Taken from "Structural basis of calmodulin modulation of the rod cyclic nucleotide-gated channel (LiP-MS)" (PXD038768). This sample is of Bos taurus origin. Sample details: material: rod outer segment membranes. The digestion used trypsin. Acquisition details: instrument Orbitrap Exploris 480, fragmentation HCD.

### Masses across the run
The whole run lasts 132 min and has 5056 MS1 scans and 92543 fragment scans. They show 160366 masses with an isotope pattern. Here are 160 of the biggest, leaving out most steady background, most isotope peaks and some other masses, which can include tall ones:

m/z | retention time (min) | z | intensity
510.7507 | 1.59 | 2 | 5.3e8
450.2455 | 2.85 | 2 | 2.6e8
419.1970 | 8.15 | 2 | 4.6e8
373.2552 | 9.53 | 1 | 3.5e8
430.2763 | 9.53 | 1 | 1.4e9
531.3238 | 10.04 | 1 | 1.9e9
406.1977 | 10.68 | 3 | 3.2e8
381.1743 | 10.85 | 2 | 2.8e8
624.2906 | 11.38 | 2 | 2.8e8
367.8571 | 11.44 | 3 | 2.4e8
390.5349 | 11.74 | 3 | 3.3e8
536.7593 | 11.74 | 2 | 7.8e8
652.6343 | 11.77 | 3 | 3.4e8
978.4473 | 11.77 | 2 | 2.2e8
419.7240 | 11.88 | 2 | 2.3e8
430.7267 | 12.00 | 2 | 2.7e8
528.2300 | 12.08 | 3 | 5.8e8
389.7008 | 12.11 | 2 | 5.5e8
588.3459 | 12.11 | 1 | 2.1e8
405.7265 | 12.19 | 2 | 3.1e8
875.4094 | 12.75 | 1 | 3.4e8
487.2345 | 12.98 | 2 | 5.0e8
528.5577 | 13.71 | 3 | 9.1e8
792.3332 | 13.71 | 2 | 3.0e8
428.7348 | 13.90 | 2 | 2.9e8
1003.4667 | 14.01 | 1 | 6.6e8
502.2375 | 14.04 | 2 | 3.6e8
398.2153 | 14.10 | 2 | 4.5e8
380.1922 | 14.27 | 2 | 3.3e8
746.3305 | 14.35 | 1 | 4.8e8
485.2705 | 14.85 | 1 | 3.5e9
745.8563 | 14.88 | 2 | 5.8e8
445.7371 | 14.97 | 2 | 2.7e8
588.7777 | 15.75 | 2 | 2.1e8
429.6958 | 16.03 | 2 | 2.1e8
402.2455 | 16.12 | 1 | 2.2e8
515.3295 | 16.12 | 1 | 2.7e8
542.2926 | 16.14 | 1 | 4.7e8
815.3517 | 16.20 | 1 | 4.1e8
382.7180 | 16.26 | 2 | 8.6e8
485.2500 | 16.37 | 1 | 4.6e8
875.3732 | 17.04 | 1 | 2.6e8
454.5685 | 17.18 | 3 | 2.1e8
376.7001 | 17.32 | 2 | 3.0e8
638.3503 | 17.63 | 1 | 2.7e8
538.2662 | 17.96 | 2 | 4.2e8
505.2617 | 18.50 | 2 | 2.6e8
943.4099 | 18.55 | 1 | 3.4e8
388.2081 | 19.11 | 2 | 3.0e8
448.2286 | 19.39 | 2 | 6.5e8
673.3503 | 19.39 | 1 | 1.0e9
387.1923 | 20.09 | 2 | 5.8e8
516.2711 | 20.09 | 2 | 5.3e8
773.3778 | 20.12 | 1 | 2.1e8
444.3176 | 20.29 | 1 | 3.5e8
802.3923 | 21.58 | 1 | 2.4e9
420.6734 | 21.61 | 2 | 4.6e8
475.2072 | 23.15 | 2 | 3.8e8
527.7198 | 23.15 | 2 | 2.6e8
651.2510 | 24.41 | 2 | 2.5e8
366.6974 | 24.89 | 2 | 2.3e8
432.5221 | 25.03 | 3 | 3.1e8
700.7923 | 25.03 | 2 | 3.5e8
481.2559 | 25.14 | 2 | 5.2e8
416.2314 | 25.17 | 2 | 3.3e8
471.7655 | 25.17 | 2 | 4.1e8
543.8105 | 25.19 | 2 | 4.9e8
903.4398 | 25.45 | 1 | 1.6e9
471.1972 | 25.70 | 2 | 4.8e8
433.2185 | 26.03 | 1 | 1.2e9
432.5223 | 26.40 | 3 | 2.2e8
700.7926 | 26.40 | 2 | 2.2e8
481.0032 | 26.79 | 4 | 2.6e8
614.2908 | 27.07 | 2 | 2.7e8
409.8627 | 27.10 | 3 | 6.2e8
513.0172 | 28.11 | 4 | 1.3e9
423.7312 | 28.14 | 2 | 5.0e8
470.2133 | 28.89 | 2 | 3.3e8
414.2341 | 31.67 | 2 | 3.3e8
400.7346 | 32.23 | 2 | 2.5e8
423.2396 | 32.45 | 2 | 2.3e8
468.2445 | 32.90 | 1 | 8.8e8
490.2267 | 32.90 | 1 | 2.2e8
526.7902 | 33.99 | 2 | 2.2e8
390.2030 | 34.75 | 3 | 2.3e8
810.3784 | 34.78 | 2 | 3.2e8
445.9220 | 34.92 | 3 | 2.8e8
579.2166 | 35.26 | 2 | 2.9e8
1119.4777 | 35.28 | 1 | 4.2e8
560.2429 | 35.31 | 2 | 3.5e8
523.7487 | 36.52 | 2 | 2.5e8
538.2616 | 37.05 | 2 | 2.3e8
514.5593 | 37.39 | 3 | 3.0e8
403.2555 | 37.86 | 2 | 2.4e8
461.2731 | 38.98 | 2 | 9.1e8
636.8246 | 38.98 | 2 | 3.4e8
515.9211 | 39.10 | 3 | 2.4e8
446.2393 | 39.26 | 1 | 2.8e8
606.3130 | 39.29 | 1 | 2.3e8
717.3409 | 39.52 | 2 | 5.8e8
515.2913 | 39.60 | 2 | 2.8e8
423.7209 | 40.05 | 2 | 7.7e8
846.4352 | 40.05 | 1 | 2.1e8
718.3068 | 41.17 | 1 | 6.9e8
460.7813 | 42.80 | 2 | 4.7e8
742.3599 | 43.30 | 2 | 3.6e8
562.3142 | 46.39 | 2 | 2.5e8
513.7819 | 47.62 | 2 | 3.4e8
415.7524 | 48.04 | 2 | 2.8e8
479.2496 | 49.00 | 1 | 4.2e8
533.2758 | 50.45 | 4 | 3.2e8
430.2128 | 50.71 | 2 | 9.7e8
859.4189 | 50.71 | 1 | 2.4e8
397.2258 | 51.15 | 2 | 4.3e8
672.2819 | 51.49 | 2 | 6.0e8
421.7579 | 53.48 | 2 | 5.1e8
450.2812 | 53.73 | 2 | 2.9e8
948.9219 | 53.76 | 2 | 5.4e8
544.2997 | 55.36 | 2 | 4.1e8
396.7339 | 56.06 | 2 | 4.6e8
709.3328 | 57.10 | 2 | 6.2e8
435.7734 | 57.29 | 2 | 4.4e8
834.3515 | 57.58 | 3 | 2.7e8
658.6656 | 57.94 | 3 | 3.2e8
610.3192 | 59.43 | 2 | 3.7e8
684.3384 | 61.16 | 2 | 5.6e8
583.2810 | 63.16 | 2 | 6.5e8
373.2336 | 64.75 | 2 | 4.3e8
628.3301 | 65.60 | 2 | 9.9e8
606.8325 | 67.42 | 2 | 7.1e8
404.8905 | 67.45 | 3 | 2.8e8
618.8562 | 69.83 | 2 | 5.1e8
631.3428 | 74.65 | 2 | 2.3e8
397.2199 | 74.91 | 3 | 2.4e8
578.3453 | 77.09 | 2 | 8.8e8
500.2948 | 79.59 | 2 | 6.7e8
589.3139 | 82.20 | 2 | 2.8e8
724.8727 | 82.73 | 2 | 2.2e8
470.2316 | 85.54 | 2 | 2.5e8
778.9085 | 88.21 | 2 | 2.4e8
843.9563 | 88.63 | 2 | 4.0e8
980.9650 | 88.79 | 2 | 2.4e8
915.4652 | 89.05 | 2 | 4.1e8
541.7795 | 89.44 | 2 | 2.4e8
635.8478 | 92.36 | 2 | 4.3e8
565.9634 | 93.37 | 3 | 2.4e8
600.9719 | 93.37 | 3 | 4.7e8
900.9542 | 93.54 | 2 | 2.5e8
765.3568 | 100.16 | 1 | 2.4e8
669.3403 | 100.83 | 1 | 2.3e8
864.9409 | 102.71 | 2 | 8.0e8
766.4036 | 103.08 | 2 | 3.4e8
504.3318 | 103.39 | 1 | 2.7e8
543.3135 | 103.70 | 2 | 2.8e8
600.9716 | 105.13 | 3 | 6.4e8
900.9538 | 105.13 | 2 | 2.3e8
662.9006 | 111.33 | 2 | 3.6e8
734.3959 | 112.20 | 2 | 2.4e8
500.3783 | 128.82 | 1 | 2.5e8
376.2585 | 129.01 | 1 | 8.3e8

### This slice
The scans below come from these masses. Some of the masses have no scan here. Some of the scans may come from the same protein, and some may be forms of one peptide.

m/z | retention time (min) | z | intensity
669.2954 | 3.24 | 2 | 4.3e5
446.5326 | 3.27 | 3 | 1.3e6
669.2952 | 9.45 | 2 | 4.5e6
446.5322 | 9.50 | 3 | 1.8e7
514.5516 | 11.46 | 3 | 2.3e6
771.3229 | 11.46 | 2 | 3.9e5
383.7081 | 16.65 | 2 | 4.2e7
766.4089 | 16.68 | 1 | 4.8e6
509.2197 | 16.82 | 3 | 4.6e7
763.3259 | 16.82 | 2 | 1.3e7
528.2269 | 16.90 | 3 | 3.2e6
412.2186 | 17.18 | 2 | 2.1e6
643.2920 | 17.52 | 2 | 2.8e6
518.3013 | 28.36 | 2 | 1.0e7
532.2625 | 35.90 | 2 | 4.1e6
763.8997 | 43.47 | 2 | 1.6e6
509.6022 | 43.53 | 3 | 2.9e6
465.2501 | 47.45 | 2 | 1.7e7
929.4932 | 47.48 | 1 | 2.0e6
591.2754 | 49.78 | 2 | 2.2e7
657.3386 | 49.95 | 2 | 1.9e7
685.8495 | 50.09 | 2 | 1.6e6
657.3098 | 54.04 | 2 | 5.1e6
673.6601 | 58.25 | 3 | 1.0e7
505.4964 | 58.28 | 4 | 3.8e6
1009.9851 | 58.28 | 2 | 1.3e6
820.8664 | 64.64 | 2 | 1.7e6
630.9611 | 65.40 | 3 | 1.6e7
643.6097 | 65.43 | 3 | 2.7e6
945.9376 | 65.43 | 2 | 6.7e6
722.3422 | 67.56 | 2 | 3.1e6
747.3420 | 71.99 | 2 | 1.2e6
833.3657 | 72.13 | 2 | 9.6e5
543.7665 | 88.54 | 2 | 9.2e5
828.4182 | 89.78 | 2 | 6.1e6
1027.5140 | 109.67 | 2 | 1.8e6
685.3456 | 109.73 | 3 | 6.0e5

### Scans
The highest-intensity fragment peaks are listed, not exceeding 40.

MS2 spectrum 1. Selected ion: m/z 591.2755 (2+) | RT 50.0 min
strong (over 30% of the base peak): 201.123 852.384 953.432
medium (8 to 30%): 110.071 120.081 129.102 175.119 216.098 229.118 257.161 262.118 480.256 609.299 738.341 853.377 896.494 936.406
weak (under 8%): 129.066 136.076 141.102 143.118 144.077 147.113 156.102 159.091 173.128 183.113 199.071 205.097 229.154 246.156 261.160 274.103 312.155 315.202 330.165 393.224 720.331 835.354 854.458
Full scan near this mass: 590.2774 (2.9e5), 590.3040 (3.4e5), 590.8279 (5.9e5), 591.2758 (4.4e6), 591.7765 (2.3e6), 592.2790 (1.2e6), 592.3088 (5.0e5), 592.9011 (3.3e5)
Plausible peptides:
#1 DITNEESFAR | confident
Fragment ions: a2 = 201.12, y8 = 953.43, y7 = 852.38, y6 = 738.34, y5 = 609.30, y4 = 480.26, b2 = 229.12, y1 = 175.12, immonium F = 120.08, TN internal = 216.10, y7-NH3 = 835.35, b3-H2O = 312.16, y3 = 393.22, y6-H2O = 720.33, y2 = 246.16, b3 = 330.17

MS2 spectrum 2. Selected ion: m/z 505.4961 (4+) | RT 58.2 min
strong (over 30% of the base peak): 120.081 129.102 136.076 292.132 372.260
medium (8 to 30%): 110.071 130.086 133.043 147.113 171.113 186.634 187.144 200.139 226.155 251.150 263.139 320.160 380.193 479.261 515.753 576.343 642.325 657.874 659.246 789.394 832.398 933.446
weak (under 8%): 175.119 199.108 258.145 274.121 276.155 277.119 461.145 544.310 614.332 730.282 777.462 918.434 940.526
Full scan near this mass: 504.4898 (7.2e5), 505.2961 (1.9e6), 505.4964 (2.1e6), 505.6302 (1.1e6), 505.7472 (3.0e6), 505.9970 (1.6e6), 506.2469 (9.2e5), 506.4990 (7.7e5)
Plausible peptides:
#1 LHEVYFEAPTC(+57.02)QGDPKK | confident
Fragment ions: y1-H2O = 129.10, immonium F = 120.08, y3 = 372.26, immonium Y = 136.08, y1 = 147.11, y9²⁺ = 515.75, PTC(+57.02)QGD internal = 659.25, b3 = 380.19, PK internal = 226.16, b5 = 642.33, b4 = 479.26, immonium H = 110.07, y1-NH3 = 130.09, b2 = 251.15, immonium C(cam) = 133.04, b6 = 789.39, y8 = 933.45, y3²⁺ = 186.63, PT-CO internal = 171.11, y7 = 832.40, VY internal = 263.14, C(+57.02)QGD internal = 461.15, FE internal = 277.12, b7 = 918.43, PT internal = 199.11, y5 = 544.31, a5 = 614.33

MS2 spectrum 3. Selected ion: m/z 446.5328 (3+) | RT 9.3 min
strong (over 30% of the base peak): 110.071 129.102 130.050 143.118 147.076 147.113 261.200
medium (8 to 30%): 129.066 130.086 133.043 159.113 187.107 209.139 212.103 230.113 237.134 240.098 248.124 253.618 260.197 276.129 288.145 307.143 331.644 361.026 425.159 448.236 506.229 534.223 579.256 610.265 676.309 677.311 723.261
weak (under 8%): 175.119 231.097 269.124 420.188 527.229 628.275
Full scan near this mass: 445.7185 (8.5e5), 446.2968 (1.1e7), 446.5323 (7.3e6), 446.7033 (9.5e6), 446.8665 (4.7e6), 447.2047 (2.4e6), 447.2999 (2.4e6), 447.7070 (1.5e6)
Plausible peptides:
#1 HVC(+57.02)HQPGNTC(+57.02)K | confident
Fragment ions: immonium H = 110.07, y1 = 147.11, y1-H2O = 129.10, y6 = 676.31, y1-NH3 = 130.09, b4 = 534.22, a2 = 209.14, b2 = 237.13, y5 = 579.26, b5²⁺ = 331.64, y2 = 307.14, a4 = 506.23, immonium C(cam) = 133.04, PGN internal = 269.12

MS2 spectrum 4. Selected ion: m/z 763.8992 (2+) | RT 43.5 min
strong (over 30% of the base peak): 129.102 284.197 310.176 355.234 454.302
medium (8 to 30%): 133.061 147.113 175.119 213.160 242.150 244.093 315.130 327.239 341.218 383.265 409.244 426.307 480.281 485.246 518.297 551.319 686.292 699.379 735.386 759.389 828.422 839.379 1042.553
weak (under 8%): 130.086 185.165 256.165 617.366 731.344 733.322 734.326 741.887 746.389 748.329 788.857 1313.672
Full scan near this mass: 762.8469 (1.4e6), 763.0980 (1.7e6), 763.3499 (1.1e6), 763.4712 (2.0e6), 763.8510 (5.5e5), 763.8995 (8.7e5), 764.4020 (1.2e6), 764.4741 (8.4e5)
Plausible peptides:
#1 GRGVDLTEPTQPTR | probable
Fragment ions: y9 = 1042.55, b5 = 485.25, b7 = 699.38, b8 = 828.42, y13²⁺ = 735.39, y1 = 175.12, y12 = 1313.67

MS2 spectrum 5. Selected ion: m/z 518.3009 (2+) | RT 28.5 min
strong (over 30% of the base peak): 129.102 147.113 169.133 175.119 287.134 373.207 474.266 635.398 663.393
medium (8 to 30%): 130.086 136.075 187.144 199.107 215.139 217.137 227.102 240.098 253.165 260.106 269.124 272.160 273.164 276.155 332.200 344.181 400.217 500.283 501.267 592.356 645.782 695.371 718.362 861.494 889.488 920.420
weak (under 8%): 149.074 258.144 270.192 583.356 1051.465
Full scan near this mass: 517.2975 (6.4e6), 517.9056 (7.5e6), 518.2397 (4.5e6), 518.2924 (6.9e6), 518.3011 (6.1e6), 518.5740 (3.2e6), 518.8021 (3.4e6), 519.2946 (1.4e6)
Plausible peptides:
#1 LRAPPGAPEK | confident
Fragment ions: b7 = 663.39, a7 = 635.40, y1 = 147.11, y3 = 373.21, y1-H2O = 129.10, y5 = 501.27, y1-NH3 = 130.09, b6 = 592.36, b9 = 889.49, a9 = 861.49, b2-NH3 = 253.17, y2 = 276.16, b7²⁺ = 332.20, y7 = 695.37, y2-H2O = 258.14, b2 = 270.19

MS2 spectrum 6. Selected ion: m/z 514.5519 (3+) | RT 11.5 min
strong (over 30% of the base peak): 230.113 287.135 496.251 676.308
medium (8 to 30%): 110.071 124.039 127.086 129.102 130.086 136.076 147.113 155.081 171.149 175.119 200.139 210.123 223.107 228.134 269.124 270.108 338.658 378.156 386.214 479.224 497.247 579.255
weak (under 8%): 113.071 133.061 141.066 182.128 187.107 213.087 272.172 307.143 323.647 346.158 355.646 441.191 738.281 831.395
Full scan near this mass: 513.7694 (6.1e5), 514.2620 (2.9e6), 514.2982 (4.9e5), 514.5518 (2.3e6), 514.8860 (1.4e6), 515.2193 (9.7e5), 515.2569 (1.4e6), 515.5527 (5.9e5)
Relative to scan 3, the neutral mass is about 204.06 Da heavier. The peaks in common include scan 3's y1, y2, y5 and y6. Shifted by that mass: that scan's b2 to 441.19 (b4 here), b4 to 738.28 (b6 here).
Plausible peptides:
#1 GM(+15.99)HVC(+57.02)HQPGNTC(+57.02)K | confident
Fragment ions: y6 = 676.31, immonium H = 110.07, y1-H2O = 129.10, y1 = 147.11, y5 = 579.26, y1-NH3 = 130.09, y6²⁺ = 338.66, y2 = 307.14, b6 = 738.28, b2-CH4SO = 141.07, b4 = 441.19

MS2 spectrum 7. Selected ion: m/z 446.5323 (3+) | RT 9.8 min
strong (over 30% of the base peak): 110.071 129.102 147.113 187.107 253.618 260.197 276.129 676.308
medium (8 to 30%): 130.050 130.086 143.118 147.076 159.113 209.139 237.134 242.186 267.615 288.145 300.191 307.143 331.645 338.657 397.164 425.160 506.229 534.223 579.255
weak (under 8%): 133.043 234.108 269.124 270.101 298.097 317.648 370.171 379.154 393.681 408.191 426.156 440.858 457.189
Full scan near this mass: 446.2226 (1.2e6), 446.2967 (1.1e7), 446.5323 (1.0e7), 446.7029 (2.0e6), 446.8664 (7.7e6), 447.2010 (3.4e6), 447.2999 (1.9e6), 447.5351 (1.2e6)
Same precursor as scan 3. The peaks in common include scan 3's b2, b4, b5²⁺, y1, y2, y5 and y6.
Plausible peptides:
#1 HVC(+57.02)HQPGNTC(+57.02)K | confident
Fragment ions: y1 = 147.11, immonium H = 110.07, y1-H2O = 129.10, y6 = 676.31, y1-NH3 = 130.09, b4 = 534.22, a2 = 209.14, y5 = 579.26, b5²⁺ = 331.65, a4 = 506.23, b2 = 237.13, y2 = 307.14, y6²⁺ = 338.66, b4²⁺ = 267.62, b3 = 397.16, y3 = 408.19, immonium C(cam) = 133.04, C(+57.02)H-CO internal = 270.10, y7-H2O²⁺ = 393.68, PGN internal = 269.12, C(+57.02)H internal = 298.10, b3-H2O = 379.15, C(+57.02)HQ internal = 426.16, p-NH3³⁺ = 440.86, b8-NH3²⁺ = 457.19, PGNT internal = 370.17

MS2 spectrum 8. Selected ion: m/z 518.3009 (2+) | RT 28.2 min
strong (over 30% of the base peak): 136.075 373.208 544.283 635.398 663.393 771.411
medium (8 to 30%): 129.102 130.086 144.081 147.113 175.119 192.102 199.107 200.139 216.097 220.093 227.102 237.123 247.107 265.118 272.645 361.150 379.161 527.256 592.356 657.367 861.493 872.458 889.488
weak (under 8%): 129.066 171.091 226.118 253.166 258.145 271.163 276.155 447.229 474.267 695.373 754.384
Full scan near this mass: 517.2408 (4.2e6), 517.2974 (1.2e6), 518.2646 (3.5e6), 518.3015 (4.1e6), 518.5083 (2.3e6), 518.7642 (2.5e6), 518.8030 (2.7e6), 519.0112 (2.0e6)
The same precursor as scan 5 and at about the same time. The peaks in common include scan 5's b6, b7, b9, y1, y2, y3 and y7.
Plausible peptides:
#1 LRAPPGAPEK | confident
Fragment ions: b7 = 663.39, a7 = 635.40, y3 = 373.21, y1 = 147.11, y1-H2O = 129.10, b9-NH3 = 872.46, y1-NH3 = 130.09, a9 = 861.49, b9 = 889.49, b6 = 592.36, b2-NH3 = 253.17, PGA internal = 226.12, y2 = 276.16, y2-H2O = 258.15, y7 = 695.37

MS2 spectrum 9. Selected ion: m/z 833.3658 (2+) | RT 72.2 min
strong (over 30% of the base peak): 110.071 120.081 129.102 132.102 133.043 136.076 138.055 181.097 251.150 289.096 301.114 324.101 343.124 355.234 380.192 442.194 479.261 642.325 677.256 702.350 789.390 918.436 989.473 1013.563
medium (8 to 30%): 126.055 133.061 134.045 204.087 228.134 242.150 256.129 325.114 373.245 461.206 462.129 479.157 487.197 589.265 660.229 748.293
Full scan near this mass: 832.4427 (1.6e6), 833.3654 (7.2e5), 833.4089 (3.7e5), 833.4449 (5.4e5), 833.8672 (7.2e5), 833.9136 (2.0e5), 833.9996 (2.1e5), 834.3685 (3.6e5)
Relative to scan 2, the neutral mass is about 353.24 Da lighter. The peaks in common include scan 2's b2, b3, b4, b5, b6 and b7. Moved by the same mass: that scan's y7 to 479.16 (y4 here).
Plausible peptides:
#1 LHEVYFEAPTC(+57.02)QGD | confident
Fragment ions: b8 = 989.47, y6 = 677.26, b3 = 380.19, b7 = 918.44, b4 = 479.26, immonium H = 110.07, b2 = 251.15, b5 = 642.33, immonium Y = 136.08, C(+57.02)Q internal = 289.10, immonium C(cam) = 133.04, immonium F = 120.08, b6 = 789.39, y3-H2O = 301.11, y4 = 479.16, y7 = 748.29, PTC(+57.02)Q internal = 487.20, y4-NH3 = 462.13, y1 = 134.05, y6-NH3 = 660.23

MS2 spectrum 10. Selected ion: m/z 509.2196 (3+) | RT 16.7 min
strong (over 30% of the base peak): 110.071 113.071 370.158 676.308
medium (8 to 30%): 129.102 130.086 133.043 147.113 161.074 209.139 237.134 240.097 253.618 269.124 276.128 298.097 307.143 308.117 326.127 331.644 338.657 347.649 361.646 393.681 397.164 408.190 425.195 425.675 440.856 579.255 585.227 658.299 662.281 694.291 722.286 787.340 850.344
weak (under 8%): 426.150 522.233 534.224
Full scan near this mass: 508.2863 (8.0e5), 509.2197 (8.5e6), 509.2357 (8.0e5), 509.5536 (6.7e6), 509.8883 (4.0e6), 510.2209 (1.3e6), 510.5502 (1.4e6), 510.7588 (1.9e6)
Relative to scan 6, the neutral mass is about 16.00 Da lighter. Recurring here: that scan's y1, y2, y5, y6 and y6²⁺. Moved by the same mass: that scan's b4 to 425.20, b6 to 722.29.
Plausible peptides:
#1 GMHVC(+57.02)HQPGNTC(+57.02)K | confident
Fragment ions: y6 = 676.31, immonium H = 110.07, b3 = 326.13, y1-H2O = 129.10, y5 = 579.26, b6 = 722.29, y6²⁺ = 338.66, a6 = 694.29, y2 = 307.14, a2 = 161.07, immonium C(cam) = 133.04, y1 = 147.11, b5 = 585.23, b7²⁺ = 425.68, b3-H2O = 308.12, y3 = 408.19, b4 = 425.20, y7-H2O²⁺ = 393.68, b6²⁺ = 361.65, y1-NH3 = 130.09, y7-NH3 = 787.34, PGN internal = 269.12, HV-CO internal = 209.14, y6-H2O = 658.30, C(+57.02)H internal = 298.10, HVC(+57.02) internal = 397.16, HV internal = 237.13, b7 = 850.34, y4 = 522.23, HVC(+57.02)H internal = 534.22

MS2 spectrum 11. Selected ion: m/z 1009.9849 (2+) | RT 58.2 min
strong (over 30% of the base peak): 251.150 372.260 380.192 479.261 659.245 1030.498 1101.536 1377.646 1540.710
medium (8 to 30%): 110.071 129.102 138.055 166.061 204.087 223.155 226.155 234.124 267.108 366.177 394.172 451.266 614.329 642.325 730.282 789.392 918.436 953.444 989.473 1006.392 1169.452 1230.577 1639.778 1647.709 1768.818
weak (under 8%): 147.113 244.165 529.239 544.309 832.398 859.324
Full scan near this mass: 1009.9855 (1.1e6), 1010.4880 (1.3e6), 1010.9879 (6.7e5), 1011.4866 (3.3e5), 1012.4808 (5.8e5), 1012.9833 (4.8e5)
Same neutral mass as scan 2, in a different charge state and at about the same time. The peaks in common include scan 2's b4, b5, b6, b7, y1, y3, y5 and y7.
Plausible peptides:
#1 LHEVYFEAPTC(+57.02)QGDPKK | confident
Fragment ions: b3 = 380.19, b2 = 251.15, y3 = 372.26, y9 = 1030.50, PTC(+57.02)QGD internal = 659.25, b4 = 479.26, y13 = 1540.71, y12 = 1377.65, y10 = 1101.54, PK internal = 226.16, y11 = 1230.58, b5 = 642.33, immonium H = 110.07, y1-H2O = 129.10, y15 = 1768.82, y14 = 1639.78, b8 = 989.47, b7 = 918.44, a2 = 223.16, b6 = 789.39, HE internal = 267.11, b14 = 1647.71, a4 = 451.27, a5 = 614.33, y16²⁺ = 953.44, HEV internal = 366.18, HEVY internal = 529.24, y1 = 147.11, y7 = 832.40, y5 = 544.31

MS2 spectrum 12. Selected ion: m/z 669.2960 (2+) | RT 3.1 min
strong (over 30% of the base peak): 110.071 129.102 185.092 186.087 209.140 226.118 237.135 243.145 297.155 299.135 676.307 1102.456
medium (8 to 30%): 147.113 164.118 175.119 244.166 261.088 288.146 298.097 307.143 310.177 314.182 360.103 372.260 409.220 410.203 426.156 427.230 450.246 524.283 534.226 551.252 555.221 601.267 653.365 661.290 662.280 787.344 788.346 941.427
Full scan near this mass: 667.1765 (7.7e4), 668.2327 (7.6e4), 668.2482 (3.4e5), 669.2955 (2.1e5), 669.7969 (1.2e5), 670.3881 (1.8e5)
Same neutral mass as scan 3, in a different charge state, but 6 min earlier. Shared peaks include scan 3's b2, b4, y1, y2 and y6.
Plausible peptides:
#1 HVC(+57.02)HQPGNTC(+57.02)K | confident
Fragment ions: y1-H2O = 129.10, a2 = 209.14, y6 = 676.31, immonium H = 110.07, b2 = 237.14, b5 = 662.28, y1 = 147.11, y2 = 307.14, C(+57.02)HQ internal = 426.16, y7-NH3 = 787.34, b4 = 534.23, y8 = 941.43

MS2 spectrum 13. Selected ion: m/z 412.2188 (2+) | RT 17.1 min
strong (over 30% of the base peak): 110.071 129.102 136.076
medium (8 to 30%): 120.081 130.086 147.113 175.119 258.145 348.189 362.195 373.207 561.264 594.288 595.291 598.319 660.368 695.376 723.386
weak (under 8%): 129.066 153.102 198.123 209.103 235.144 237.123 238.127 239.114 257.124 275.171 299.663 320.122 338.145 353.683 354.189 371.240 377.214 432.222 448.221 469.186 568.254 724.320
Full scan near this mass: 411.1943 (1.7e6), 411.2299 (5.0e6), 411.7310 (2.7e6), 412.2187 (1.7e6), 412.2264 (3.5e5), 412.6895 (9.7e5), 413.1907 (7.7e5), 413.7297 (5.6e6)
Relative to scan 5, the neutral mass is about 212.16 Da lighter. Shared peaks include scan 5's y1, y3 and y7.
Plausible peptides:
#1 (+57.02)-APPGAPEK | probable
Fragment ions: y1-H2O = 129.10, y6 = 598.32, y1 = 147.11, y1-NH3 = 130.09, y7²⁺ = 348.19, y3 = 373.21, y7 = 695.38, y2-H2O = 258.15, y6²⁺ = 299.66, a2 = 198.12, b1 = 129.07

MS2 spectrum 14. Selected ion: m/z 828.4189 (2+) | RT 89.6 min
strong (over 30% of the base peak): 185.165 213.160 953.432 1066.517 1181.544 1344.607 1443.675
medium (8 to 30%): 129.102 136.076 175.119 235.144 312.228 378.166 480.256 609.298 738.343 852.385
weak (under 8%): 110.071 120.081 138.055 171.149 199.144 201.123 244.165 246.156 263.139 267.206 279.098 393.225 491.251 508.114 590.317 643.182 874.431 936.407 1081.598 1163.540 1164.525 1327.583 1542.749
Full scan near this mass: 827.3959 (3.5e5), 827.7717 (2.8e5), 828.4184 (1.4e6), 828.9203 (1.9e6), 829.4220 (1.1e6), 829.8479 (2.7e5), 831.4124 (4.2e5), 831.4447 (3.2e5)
Compared with scan 1, this peptide measures about 474.29 Da heavier. The peaks in common include scan 1's y1, y2, y3, y4, y5, y6, y7 and y8.
Plausible peptides:
#1 IVVYDITNEESFAR | confident
Fragment ions: b2 = 213.16, a2 = 185.17, y11 = 1344.61, y8 = 953.43, y10 = 1181.54, y12 = 1443.68, y9 = 1066.52, y7 = 852.39, VYD internal = 378.17, b3 = 312.23, immonium Y = 136.08, VY-CO internal = 235.14, y4 = 480.26, y1 = 175.12, y5 = 609.30, y6 = 738.34, immonium F = 120.08, VY internal = 263.14, YD internal = 279.10, b5 = 590.32, y11-NH3 = 1327.58, y10-NH3 = 1164.53, VV internal = 199.14, y2 = 246.16, y8-NH3 = 936.41, VV-CO internal = 171.15, y10-H2O = 1163.54, VYDI internal = 491.25, y3 = 393.23, y13 = 1542.75

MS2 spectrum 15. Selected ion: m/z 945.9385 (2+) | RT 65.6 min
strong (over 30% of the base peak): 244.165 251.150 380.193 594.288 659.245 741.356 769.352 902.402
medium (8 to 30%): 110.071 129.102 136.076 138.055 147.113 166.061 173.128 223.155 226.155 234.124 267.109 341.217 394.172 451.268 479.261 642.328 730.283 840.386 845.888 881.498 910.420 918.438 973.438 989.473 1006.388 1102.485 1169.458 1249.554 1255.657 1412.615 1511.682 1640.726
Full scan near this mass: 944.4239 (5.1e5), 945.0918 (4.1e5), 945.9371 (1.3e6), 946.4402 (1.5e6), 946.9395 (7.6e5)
Relative to scan 11, this peptide measures about 128.09 Da lighter. Recurring here: scan 11's b2, b3, b4, b5, b7, b8 and y1. Shifted by that mass: scan 11's y3 to 244.17 (y2 here), y9 to 902.40 (y8 here), y10 to 973.44 (y9 here), y11 to 1102.49 (y10 here), y12 to 1249.55 (y11 here).
Plausible peptides:
#1 LHEVYFEAPTC(+57.02)QGDPK | confident
Fragment ions: b3 = 380.19, b2 = 251.15, PTC(+57.02)QGD internal = 659.25, y2 = 244.17, y8 = 902.40, b10²⁺ = 594.29, b4 = 479.26, y12 = 1412.62, y9 = 973.44, y11 = 1249.55, immonium H = 110.07, y1-H2O = 129.10, y1 = 147.11, b7 = 918.44, b5 = 642.33, a2 = 223.16, y14 = 1640.73, b8 = 989.47, immonium Y = 136.08, y10 = 1102.49, y13 = 1511.68, HE internal = 267.11, y2-H2O = 226.16, a4 = 451.27

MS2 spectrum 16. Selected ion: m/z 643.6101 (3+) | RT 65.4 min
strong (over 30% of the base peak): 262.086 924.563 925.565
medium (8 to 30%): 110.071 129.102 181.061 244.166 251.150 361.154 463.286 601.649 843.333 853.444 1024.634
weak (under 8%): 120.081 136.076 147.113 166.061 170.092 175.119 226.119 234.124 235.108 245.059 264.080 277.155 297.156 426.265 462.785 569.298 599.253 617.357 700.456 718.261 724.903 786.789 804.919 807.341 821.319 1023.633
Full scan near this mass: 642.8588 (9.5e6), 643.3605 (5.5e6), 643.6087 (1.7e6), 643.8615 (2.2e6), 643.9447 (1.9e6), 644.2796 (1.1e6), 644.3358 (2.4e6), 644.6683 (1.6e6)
Plausible peptides: no peptide assigned

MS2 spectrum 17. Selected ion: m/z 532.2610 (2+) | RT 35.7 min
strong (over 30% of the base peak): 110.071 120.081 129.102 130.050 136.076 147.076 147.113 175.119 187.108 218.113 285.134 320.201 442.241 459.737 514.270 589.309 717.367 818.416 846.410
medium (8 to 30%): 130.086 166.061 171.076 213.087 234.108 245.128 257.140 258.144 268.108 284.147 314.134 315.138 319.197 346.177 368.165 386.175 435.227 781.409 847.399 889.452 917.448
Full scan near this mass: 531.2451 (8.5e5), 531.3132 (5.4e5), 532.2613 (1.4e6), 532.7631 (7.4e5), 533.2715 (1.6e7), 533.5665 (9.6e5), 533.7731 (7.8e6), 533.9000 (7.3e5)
Plausible peptides:
#1 RAVDFQEAQ | confident
Fragment ions: y1 = 147.08, b7 = 846.41, y1-NH3 = 130.05, b4 = 442.24, immonium F = 120.08, b6 = 717.37, a7 = 818.42, b5 = 589.31, y2 = 218.11, a8 = 889.45, b8 = 917.45

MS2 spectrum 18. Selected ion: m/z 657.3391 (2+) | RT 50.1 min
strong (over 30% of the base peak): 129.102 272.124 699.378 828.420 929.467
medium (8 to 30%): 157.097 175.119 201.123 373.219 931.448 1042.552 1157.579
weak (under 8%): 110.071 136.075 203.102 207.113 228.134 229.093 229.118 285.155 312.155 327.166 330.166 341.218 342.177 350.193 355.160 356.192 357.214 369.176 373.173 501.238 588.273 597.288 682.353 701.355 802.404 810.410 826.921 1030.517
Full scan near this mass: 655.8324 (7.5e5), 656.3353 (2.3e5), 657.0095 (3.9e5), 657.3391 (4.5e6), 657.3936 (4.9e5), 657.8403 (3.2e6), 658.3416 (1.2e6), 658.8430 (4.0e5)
Compared with scan 4, the neutral mass is about 213.12 Da lighter. Shared peaks include scan 4's y1 and y9. Shifted by that mass: scan 4's b5 to 272.12 (b3 here).
Plausible peptides:
#1 GVDLTEPTQPTR | confident
Fragment ions: y6 = 699.38, y8 = 929.47, a2 = 129.10, b3 = 272.12, y7 = 828.42, b2 = 157.10, y10 = 1157.58, y3 = 373.22, DL-CO internal = 201.12, y1 = 175.12, y9 = 1042.55, y3-NH3 = 356.19, DLT-H2O internal = 312.16, DL internal = 229.12, y6²⁺ = 350.19, y6-NH3 = 682.35, y7-H2O = 810.41, DLT internal = 330.17, b6-H2O = 597.29, PTQ internal = 327.17

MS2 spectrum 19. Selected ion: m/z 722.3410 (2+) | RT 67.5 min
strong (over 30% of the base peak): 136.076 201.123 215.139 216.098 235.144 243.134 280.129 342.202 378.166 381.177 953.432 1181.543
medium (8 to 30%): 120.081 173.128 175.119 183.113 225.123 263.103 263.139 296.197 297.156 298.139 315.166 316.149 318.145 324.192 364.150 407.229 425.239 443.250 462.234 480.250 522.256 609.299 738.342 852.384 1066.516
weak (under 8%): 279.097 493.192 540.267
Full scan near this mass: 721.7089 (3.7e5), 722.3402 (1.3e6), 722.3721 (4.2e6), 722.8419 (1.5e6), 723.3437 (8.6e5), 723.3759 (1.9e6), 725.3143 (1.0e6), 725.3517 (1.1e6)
Against scan 14, the neutral mass is about 212.16 Da lighter. Recurring here: that scan's y1, y5, y6, y7, y8, y9 and y10. Moved by the same mass: scan 14's b5 to 378.17 (b3 here).
Plausible peptides:
#1 VYDITNEESFAR | confident
Fragment ions: y8 = 953.43, y10 = 1181.54, immonium Y = 136.08, a2 = 235.14, b3 = 378.17, ESF internal = 364.15, y7 = 852.38, y9 = 1066.52, b2 = 263.14, y5 = 609.30, immonium F = 120.08, y6 = 738.34, y1 = 175.12, EESF internal = 493.19

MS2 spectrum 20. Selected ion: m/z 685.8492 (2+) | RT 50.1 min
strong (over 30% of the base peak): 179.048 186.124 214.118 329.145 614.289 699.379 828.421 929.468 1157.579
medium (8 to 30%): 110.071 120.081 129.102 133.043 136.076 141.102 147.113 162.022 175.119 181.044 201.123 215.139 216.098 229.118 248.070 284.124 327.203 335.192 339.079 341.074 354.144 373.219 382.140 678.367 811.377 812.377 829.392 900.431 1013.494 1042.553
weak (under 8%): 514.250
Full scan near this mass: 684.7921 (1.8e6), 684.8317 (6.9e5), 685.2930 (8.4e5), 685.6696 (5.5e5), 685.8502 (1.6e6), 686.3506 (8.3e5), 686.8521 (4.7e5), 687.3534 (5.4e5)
Relative to scan 18, this peptide measures about 57.02 Da heavier. Shared peaks include scan 18's y1, y3, y6, y7, y8, y9 and y10. Shifted by that mass: that scan's b2 to 214.12, b3 to 329.15.
Plausible peptides:
#1 (+57.02)-GVDLTEPTQPTR | likely
Fragment ions: a2 = 186.12, y6 = 699.38, y10 = 1157.58, y8 = 929.47, b3 = 329.15, y7 = 828.42, b2 = 214.12, y9 = 1042.55, LT internal = 215.14, DL internal = 229.12, y3 = 373.22, DL-CO internal = 201.12, y1 = 175.12

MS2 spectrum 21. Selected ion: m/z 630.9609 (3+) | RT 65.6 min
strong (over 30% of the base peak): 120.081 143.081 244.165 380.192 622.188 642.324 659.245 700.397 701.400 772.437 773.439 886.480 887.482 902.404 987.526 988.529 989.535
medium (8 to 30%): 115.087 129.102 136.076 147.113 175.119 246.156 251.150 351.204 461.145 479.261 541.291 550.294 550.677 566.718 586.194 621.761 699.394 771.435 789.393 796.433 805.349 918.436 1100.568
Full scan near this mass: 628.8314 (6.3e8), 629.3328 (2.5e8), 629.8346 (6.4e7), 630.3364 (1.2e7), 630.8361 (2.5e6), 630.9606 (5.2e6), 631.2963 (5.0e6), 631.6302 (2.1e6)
Same neutral mass as scan 15, in a different charge state and at about the same time. Shared peaks include scan 15's b2, b3, b4, b5, b7, y1, y2 and y8.
Plausible peptides:
#1 LHEVYFEAPTC(+57.02)QGDPK | confident
Fragment ions: immonium F = 120.08, y2 = 244.17, PTC(+57.02)QGD internal = 659.25, y8 = 902.40, b5 = 642.32, b3 = 380.19, b6 = 789.39, b2 = 251.15, b4 = 479.26, immonium Y = 136.08, b7 = 918.44, y1-H2O = 129.10, C(+57.02)QGD internal = 461.15, y1 = 147.11, y7 = 805.35

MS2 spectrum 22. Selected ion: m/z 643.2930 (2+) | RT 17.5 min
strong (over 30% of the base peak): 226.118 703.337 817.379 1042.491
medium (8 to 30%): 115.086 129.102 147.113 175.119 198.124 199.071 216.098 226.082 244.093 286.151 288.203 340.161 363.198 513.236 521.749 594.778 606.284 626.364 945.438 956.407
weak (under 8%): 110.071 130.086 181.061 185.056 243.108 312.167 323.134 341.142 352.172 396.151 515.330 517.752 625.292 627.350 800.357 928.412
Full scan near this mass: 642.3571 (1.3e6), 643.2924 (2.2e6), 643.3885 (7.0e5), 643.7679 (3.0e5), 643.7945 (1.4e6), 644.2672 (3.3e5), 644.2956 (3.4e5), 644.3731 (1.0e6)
Plausible peptides:
#1 NEPQNPGAN(+0.98)STR | probable
Fragment ions: y7 = 703.34, y8 = 817.38, y10 = 1042.49, PQ internal = 226.12, y10²⁺ = 521.75, PQN internal = 340.16, a2 = 216.10, y1 = 175.12, y3 = 363.20, b2 = 244.09, b2-H2O = 226.08, y10-NH3²⁺ = 513.24, y9 = 945.44, PQ-CO internal = 198.12, y6 = 606.28, y9-NH3 = 928.41, y7²⁺ = 352.17, y8-NH3 = 800.36, b3-H2O = 323.13, b3 = 341.14, QN internal = 243.11

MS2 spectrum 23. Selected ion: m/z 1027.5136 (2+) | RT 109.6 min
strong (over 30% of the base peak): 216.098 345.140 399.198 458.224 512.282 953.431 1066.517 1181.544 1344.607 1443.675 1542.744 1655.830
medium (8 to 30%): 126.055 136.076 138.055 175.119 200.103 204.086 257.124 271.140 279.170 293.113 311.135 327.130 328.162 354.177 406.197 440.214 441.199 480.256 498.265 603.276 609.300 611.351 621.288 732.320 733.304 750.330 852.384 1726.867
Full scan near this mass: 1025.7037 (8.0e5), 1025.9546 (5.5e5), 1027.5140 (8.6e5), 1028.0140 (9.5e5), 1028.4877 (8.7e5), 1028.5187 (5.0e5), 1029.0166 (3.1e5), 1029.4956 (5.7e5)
Relative to scan 14, this peptide measures about 398.19 Da heavier. Recurring here: that scan's y5, y7, y8, y9, y10, y11, y12 and y13. Shifted by that mass: that scan's b2 to 611.35 (b7 here).
Plausible peptides:
#1 GAQAAIVVYDITNEESFAR | confident
Fragment ions: y13 = 1542.74, y11 = 1344.61, y12 = 1443.68, b5 = 399.20, TN internal = 216.10, ITNE internal = 458.22, TNE internal = 345.14, y10 = 1181.54, y9 = 1066.52, b6 = 512.28, y14 = 1655.83, y8 = 953.43, b3 = 257.12, b4 = 328.16, b7 = 611.35, AQA internal = 271.14, y4 = 480.26, b4-NH3 = 311.14, TNE-H2O internal = 327.13, y15 = 1726.87, y7 = 852.38, AQ internal = 200.10, y1 = 175.12, immonium Y = 136.08, y5 = 609.30

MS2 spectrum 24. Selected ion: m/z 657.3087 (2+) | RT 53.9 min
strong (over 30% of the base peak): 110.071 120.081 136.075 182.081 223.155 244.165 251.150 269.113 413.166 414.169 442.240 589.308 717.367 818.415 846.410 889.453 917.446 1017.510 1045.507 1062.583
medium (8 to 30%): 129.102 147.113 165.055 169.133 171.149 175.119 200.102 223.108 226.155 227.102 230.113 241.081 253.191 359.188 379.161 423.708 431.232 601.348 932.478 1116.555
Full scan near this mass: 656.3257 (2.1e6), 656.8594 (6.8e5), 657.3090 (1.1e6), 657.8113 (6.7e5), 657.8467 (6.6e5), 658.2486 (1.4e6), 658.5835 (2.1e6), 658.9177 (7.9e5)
Compared with scan 17, this peptide measures about 250.10 Da heavier. The peaks in common include that scan's b4, b5, b6, b7 and b8.
Plausible peptides:
#1 RAVDFQEAQSY | confident
Fragment ions: b7 = 846.41, y1 = 182.08, b6 = 717.37, b8 = 917.45, b9 = 1045.51, b4 = 442.24, y2 = 269.11, immonium Y = 136.08, b5 = 589.31, a9 = 1017.51, immonium F = 120.08, a7 = 818.42, a8 = 889.45, b7²⁺ = 423.71, b6²⁺ = 359.19, y3-H2O = 379.16, AQ internal = 200.10

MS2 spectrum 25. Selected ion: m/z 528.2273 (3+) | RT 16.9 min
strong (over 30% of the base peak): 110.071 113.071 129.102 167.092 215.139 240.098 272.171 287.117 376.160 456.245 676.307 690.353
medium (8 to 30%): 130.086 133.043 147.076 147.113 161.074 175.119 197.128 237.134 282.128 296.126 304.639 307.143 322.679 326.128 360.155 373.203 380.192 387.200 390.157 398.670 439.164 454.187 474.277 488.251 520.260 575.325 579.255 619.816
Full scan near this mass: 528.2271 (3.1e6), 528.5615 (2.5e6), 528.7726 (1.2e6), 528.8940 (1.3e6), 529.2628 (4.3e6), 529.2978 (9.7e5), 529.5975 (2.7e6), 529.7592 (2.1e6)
Against scan 10, this peptide measures about 57.02 Da heavier. Recurring here: scan 10's b3, y1, y2, y5 and y6. Shifted by that mass, divided by the ion's charge: that scan's b6²⁺ to 390.16, b7²⁺ to 454.19.
Plausible peptides:
#1 GMHVC(+57.02)H(+57.02)QPGNTC(+57.02)K | likely
Fragment ions: immonium H = 110.07, y6 = 676.31, y1-H2O = 129.10, b6²⁺ = 390.16, y1 = 147.11, immonium C(cam) = 133.04, b3 = 326.13, b7²⁺ = 454.19, y1-NH3 = 130.09, y2 = 307.14, a2 = 161.07, y5 = 579.26

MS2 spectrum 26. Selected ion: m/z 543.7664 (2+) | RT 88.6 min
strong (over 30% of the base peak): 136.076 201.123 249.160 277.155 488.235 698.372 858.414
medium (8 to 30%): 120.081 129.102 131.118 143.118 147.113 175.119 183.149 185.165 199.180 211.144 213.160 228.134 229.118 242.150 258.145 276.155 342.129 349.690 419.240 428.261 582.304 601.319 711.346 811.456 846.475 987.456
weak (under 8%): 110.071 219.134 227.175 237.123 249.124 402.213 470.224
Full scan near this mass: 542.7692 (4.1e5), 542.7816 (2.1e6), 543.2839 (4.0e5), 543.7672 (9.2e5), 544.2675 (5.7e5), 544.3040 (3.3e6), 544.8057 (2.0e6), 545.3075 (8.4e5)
Plausible peptides:
#1 VEFEYPFR | confident
Fragment ions: immonium Y = 136.08, y6 = 858.41, a2 = 201.12, immonium F = 120.08, y4 = 582.30, b2 = 229.12, y5 = 711.35, y3 = 419.24, y7 = 987.46, y1 = 175.12, y3-NH3 = 402.21

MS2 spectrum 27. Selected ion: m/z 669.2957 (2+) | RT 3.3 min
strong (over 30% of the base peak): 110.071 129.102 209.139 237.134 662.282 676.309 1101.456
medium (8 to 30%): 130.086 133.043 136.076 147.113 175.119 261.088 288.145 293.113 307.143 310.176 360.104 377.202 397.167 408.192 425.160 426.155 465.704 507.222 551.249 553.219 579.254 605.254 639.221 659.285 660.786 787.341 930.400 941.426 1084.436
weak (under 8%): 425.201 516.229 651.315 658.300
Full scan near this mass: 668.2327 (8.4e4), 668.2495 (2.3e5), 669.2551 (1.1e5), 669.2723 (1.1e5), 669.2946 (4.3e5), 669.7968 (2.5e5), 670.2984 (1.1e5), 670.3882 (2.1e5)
Same neutral mass as scan 3, at another charge, but 6 min earlier. Recurring here: that scan's b2, y1, y2, y5 and y6.
Plausible peptides:
#1 HVC(+57.02)HQPGNTC(+57.02)K | confident
Fragment ions: y6 = 676.31, a2 = 209.14, immonium H = 110.07, b2 = 237.13, b5 = 662.28, y1-H2O = 129.10, y9 = 1101.46, y1 = 147.11, y2 = 307.14, C(+57.02)HQ internal = 426.16, y7-NH3 = 787.34, y8 = 941.43, p-NH3²⁺ = 660.79, y9-NH3 = 1084.44, y6-NH3 = 659.29, b3 = 397.17, y3 = 408.19, b8²⁺ = 465.70, b9-H2O²⁺ = 507.22, b8 = 930.40, immonium C(cam) = 133.04, y5 = 579.25, y1-NH3 = 130.09, b9²⁺ = 516.23, y6-H2O = 658.30

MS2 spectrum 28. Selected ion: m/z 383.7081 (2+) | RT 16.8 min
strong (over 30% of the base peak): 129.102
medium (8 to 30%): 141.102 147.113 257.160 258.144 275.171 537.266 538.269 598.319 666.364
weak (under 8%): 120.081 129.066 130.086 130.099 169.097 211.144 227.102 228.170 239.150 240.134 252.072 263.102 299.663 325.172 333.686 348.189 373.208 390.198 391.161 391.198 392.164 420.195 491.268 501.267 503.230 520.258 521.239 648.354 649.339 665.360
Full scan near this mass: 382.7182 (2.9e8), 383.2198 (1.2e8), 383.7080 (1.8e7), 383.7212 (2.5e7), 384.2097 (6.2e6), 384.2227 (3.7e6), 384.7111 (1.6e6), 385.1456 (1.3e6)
Against scan 13, this peptide measures about 57.02 Da lighter. Recurring here: scan 13's y1, y3, y6, y6²⁺ and y7²⁺.
Plausible peptides:
#1 APPGAPEK | confident
Fragment ions: y1-H2O = 129.10, y2-H2O = 258.14, y6 = 598.32, a2 = 141.10, y1 = 147.11, y3 = 373.21, y1-NH3 = 130.09, y7²⁺ = 348.19, b2 = 169.10, y6²⁺ = 299.66, y5 = 501.27

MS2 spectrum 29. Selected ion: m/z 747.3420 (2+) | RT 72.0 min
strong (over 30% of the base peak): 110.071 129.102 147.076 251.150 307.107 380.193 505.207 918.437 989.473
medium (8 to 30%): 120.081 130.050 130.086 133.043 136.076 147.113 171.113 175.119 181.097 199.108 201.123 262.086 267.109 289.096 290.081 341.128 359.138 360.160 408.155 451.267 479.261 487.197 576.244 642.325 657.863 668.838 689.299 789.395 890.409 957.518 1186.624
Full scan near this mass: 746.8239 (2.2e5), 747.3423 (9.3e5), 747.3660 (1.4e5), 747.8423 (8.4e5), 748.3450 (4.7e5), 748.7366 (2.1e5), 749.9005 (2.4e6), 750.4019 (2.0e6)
Against scan 9, the neutral mass is about 172.05 Da lighter. Recurring here: scan 9's b2, b3, b4, b5, b6, b7 and b8. Shifted by that mass: scan 9's y4 to 307.11 (y2 here), y6 to 505.21 (y4 here), y7 to 576.24 (y5 here).
Plausible peptides:
#1 LHEVYFEAPTC(+57.02)Q | confident
Fragment ions: y2 = 307.11, immonium H = 110.07, y4 = 505.21, b8 = 989.47, b3 = 380.19, y1 = 147.08, b2 = 251.15, b7 = 918.44, b4 = 479.26, immonium C(cam) = 133.04, b5 = 642.33, y1-NH3 = 130.05, immonium Y = 136.08, immonium F = 120.08, HE internal = 267.11, y2-H2O = 289.10, b6 = 789.40, y5 = 576.24, y2-NH3 = 290.08, TC(+57.02) internal = 262.09, PTC(+57.02)-H2O internal = 341.13, PT internal = 199.11, y3 = 408.16, PT-H2O internal = 181.10, PTC(+57.02) internal = 359.14, a4 = 451.27, PT-CO internal = 171.11, y4-H2O = 487.20

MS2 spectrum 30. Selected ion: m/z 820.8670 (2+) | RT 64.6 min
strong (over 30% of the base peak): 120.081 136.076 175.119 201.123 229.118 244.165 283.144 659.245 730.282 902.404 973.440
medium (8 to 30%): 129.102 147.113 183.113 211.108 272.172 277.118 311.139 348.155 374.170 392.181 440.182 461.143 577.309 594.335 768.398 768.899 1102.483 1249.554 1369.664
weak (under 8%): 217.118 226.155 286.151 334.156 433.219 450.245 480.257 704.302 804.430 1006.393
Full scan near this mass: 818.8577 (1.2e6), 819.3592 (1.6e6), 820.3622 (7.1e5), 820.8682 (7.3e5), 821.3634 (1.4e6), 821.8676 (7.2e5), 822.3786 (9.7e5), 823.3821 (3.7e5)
Compared with scan 21, the neutral mass is about 250.14 Da lighter. The peaks in common include scan 21's y1, y2 and y8. Moved by the same mass: scan 21's b4 to 229.12 (b2 here), b5 to 392.18 (b3 here).
Plausible peptides:
#1 EVYFEAPTC(+57.02)QGDPK | confident
Fragment ions: immonium Y = 136.08, PTC(+57.02)QGD internal = 659.25, y8 = 902.40, a2 = 201.12, b2 = 229.12, immonium F = 120.08, y9 = 973.44, y2 = 244.17, YF-CO internal = 283.14, YF internal = 311.14, y10 = 1102.48, FE internal = 277.12, y11 = 1249.55, y1-H2O = 129.10, b3 = 392.18, YFE internal = 440.18, b3-H2O = 374.17, C(+57.02)QGD internal = 461.14, FEA internal = 348.16, y1 = 147.11, b2-H2O = 211.11, y6 = 704.30, y2-H2O = 226.16

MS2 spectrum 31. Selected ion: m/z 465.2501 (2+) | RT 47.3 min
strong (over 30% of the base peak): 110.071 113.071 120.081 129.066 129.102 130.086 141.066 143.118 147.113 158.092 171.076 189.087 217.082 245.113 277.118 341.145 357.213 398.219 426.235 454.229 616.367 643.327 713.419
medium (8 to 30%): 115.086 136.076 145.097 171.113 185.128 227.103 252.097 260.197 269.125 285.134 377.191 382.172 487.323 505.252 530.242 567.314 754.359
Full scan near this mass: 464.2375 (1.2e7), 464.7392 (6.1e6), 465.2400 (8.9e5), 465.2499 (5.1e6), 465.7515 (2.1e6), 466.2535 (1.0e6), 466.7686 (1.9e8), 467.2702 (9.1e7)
Plausible peptides:
#1 TDPENIIK | confident
Fragment ions: y6 = 713.42, y6²⁺ = 357.21, PENI internal = 454.23, a2 = 189.09, PEN internal = 341.15, b2 = 217.08, y1 = 147.11, y1-H2O = 129.10, y1-NH3 = 130.09, y5 = 616.37, y4 = 487.32, y2 = 260.20, PENII internal = 567.31

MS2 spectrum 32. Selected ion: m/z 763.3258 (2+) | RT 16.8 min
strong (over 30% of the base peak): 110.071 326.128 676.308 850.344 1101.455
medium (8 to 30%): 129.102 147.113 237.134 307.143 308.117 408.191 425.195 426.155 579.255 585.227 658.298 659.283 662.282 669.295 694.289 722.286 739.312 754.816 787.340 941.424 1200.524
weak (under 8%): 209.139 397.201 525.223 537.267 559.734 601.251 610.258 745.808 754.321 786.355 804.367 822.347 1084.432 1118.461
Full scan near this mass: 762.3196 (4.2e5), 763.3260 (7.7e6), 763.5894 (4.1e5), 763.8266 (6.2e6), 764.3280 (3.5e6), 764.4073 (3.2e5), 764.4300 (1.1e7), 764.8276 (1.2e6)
The same neutral mass as scan 10, at another charge and at about the same time. The peaks in common include scan 10's b5, b6, b7, y1, y2, y3, y5 and y6.
Plausible peptides:
#1 GMHVC(+57.02)HQPGNTC(+57.02)K | confident
Fragment ions: y6 = 676.31, b3 = 326.13, b7 = 850.34, immonium H = 110.07, y9 = 1101.46, y11²⁺ = 669.30, y2 = 307.14, b4 = 425.20, b3-H2O = 308.12, y7-NH3 = 787.34, y1-H2O = 129.10, y10 = 1200.52, b6 = 722.29, b5 = 585.23, y3 = 408.19, y8 = 941.42, a6 = 694.29, p-NH3²⁺ = 754.82, y6-NH3 = 659.28, y6-H2O = 658.30, C(+57.02)HQ internal = 426.16, HV internal = 237.13, y1 = 147.11, y5 = 579.26, y9-NH3 = 1084.43, HV-CO internal = 209.14, b11-H2O²⁺ = 601.25, a4 = 397.20, b10²⁺ = 559.73, b10 = 1118.46, a7 = 822.35, y7-H2O = 786.36, y7 = 804.37, p-H2O²⁺ = 754.32, b11²⁺ = 610.26, VC(+57.02)HQ internal = 525.22

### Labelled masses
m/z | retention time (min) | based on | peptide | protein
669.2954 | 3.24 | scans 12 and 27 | HVC(+57.02)HQPGNTC(+57.02)K | SYP
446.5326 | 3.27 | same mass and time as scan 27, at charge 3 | HVC(+57.02)HQPGNTC(+57.02)K | SYP
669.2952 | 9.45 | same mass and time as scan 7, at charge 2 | HVC(+57.02)HQPGNTC(+57.02)K | SYP
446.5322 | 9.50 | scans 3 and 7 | HVC(+57.02)HQPGNTC(+57.02)K | SYP
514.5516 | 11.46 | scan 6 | GM(+15.99)HVC(+57.02)HQPGNTC(+57.02)K | SYP
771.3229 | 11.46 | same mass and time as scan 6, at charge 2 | GM(+15.99)HVC(+57.02)HQPGNTC(+57.02)K | SYP
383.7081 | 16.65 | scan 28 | APPGAPEK | SYP
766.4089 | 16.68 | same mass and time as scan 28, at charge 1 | APPGAPEK | SYP
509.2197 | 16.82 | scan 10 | GMHVC(+57.02)HQPGNTC(+57.02)K | SYP
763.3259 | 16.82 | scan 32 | GMHVC(+57.02)HQPGNTC(+57.02)K | SYP
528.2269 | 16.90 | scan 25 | GMHVC(+57.02)H(+57.02)QPGNTC(+57.02)K (uncertain) | SYP, if the peptide is right
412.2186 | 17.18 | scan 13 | (+57.02)-APPGAPEK | SYP
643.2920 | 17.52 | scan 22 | NEPQNPGAN(+0.98)STR | RAB5A
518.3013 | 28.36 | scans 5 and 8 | LRAPPGAPEK | SYP
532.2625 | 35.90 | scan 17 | RAVDFQEAQ | RAB5A
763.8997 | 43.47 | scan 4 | GRGVDLTEPTQPTR | RAB5A
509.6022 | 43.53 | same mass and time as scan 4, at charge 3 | GRGVDLTEPTQPTR | RAB5A
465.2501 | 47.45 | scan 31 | TDPENIIK | SYP
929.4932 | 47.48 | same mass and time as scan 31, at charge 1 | TDPENIIK | SYP
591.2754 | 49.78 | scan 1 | DITNEESFAR | RAB5A
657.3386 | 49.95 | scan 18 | GVDLTEPTQPTR | RAB5A
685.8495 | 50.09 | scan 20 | (+57.02)-GVDLTEPTQPTR (uncertain) | RAB5A, if the peptide is right
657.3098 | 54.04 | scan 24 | RAVDFQEAQSY | RAB5A
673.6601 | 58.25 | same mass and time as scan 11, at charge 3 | LHEVYFEAPTC(+57.02)QGDPKK | SYP
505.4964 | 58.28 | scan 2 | LHEVYFEAPTC(+57.02)QGDPKK | SYP
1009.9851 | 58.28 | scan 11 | LHEVYFEAPTC(+57.02)QGDPKK | SYP
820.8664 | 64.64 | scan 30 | EVYFEAPTC(+57.02)QGDPK | SYP
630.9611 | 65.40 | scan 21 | LHEVYFEAPTC(+57.02)QGDPK | SYP
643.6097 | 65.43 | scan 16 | unknown | -
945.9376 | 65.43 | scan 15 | LHEVYFEAPTC(+57.02)QGDPK | SYP
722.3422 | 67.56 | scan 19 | VYDITNEESFAR | RAB5A
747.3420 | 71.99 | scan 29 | LHEVYFEAPTC(+57.02)Q | SYP
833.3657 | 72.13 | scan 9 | LHEVYFEAPTC(+57.02)QGD | SYP
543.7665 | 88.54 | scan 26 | VEFEYPFR | SYP
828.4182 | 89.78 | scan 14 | IVVYDITNEESFAR | RAB5A
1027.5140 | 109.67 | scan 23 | GAQAAIVVYDITNEESFAR | RAB5A
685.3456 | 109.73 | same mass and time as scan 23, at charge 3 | GAQAAIVVYDITNEESFAR | RAB5A

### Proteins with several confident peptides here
- Scans 1, 4, 14, 17, 18, 19, 22, 23 and 24: 9 peptides of Ras-related protein Rab-5A (RAB5A, Q0IIG7). These scans cover residues 92-110, 141-151 and 184-209 of its 215 residues. Scan 20 may belong here too.
- Scans 2, 3, 5, 6, 7, 8, 9, 10, 11, 12, 13, 15, 21, 26, 27, 28, 29, 30, 31 and 32: 11 peptides of Synaptophysin (SYP, P20488). These scans cover residues 69-93, 171-191 and 233-242 of its 313 residues. Scan 25 may belong here too.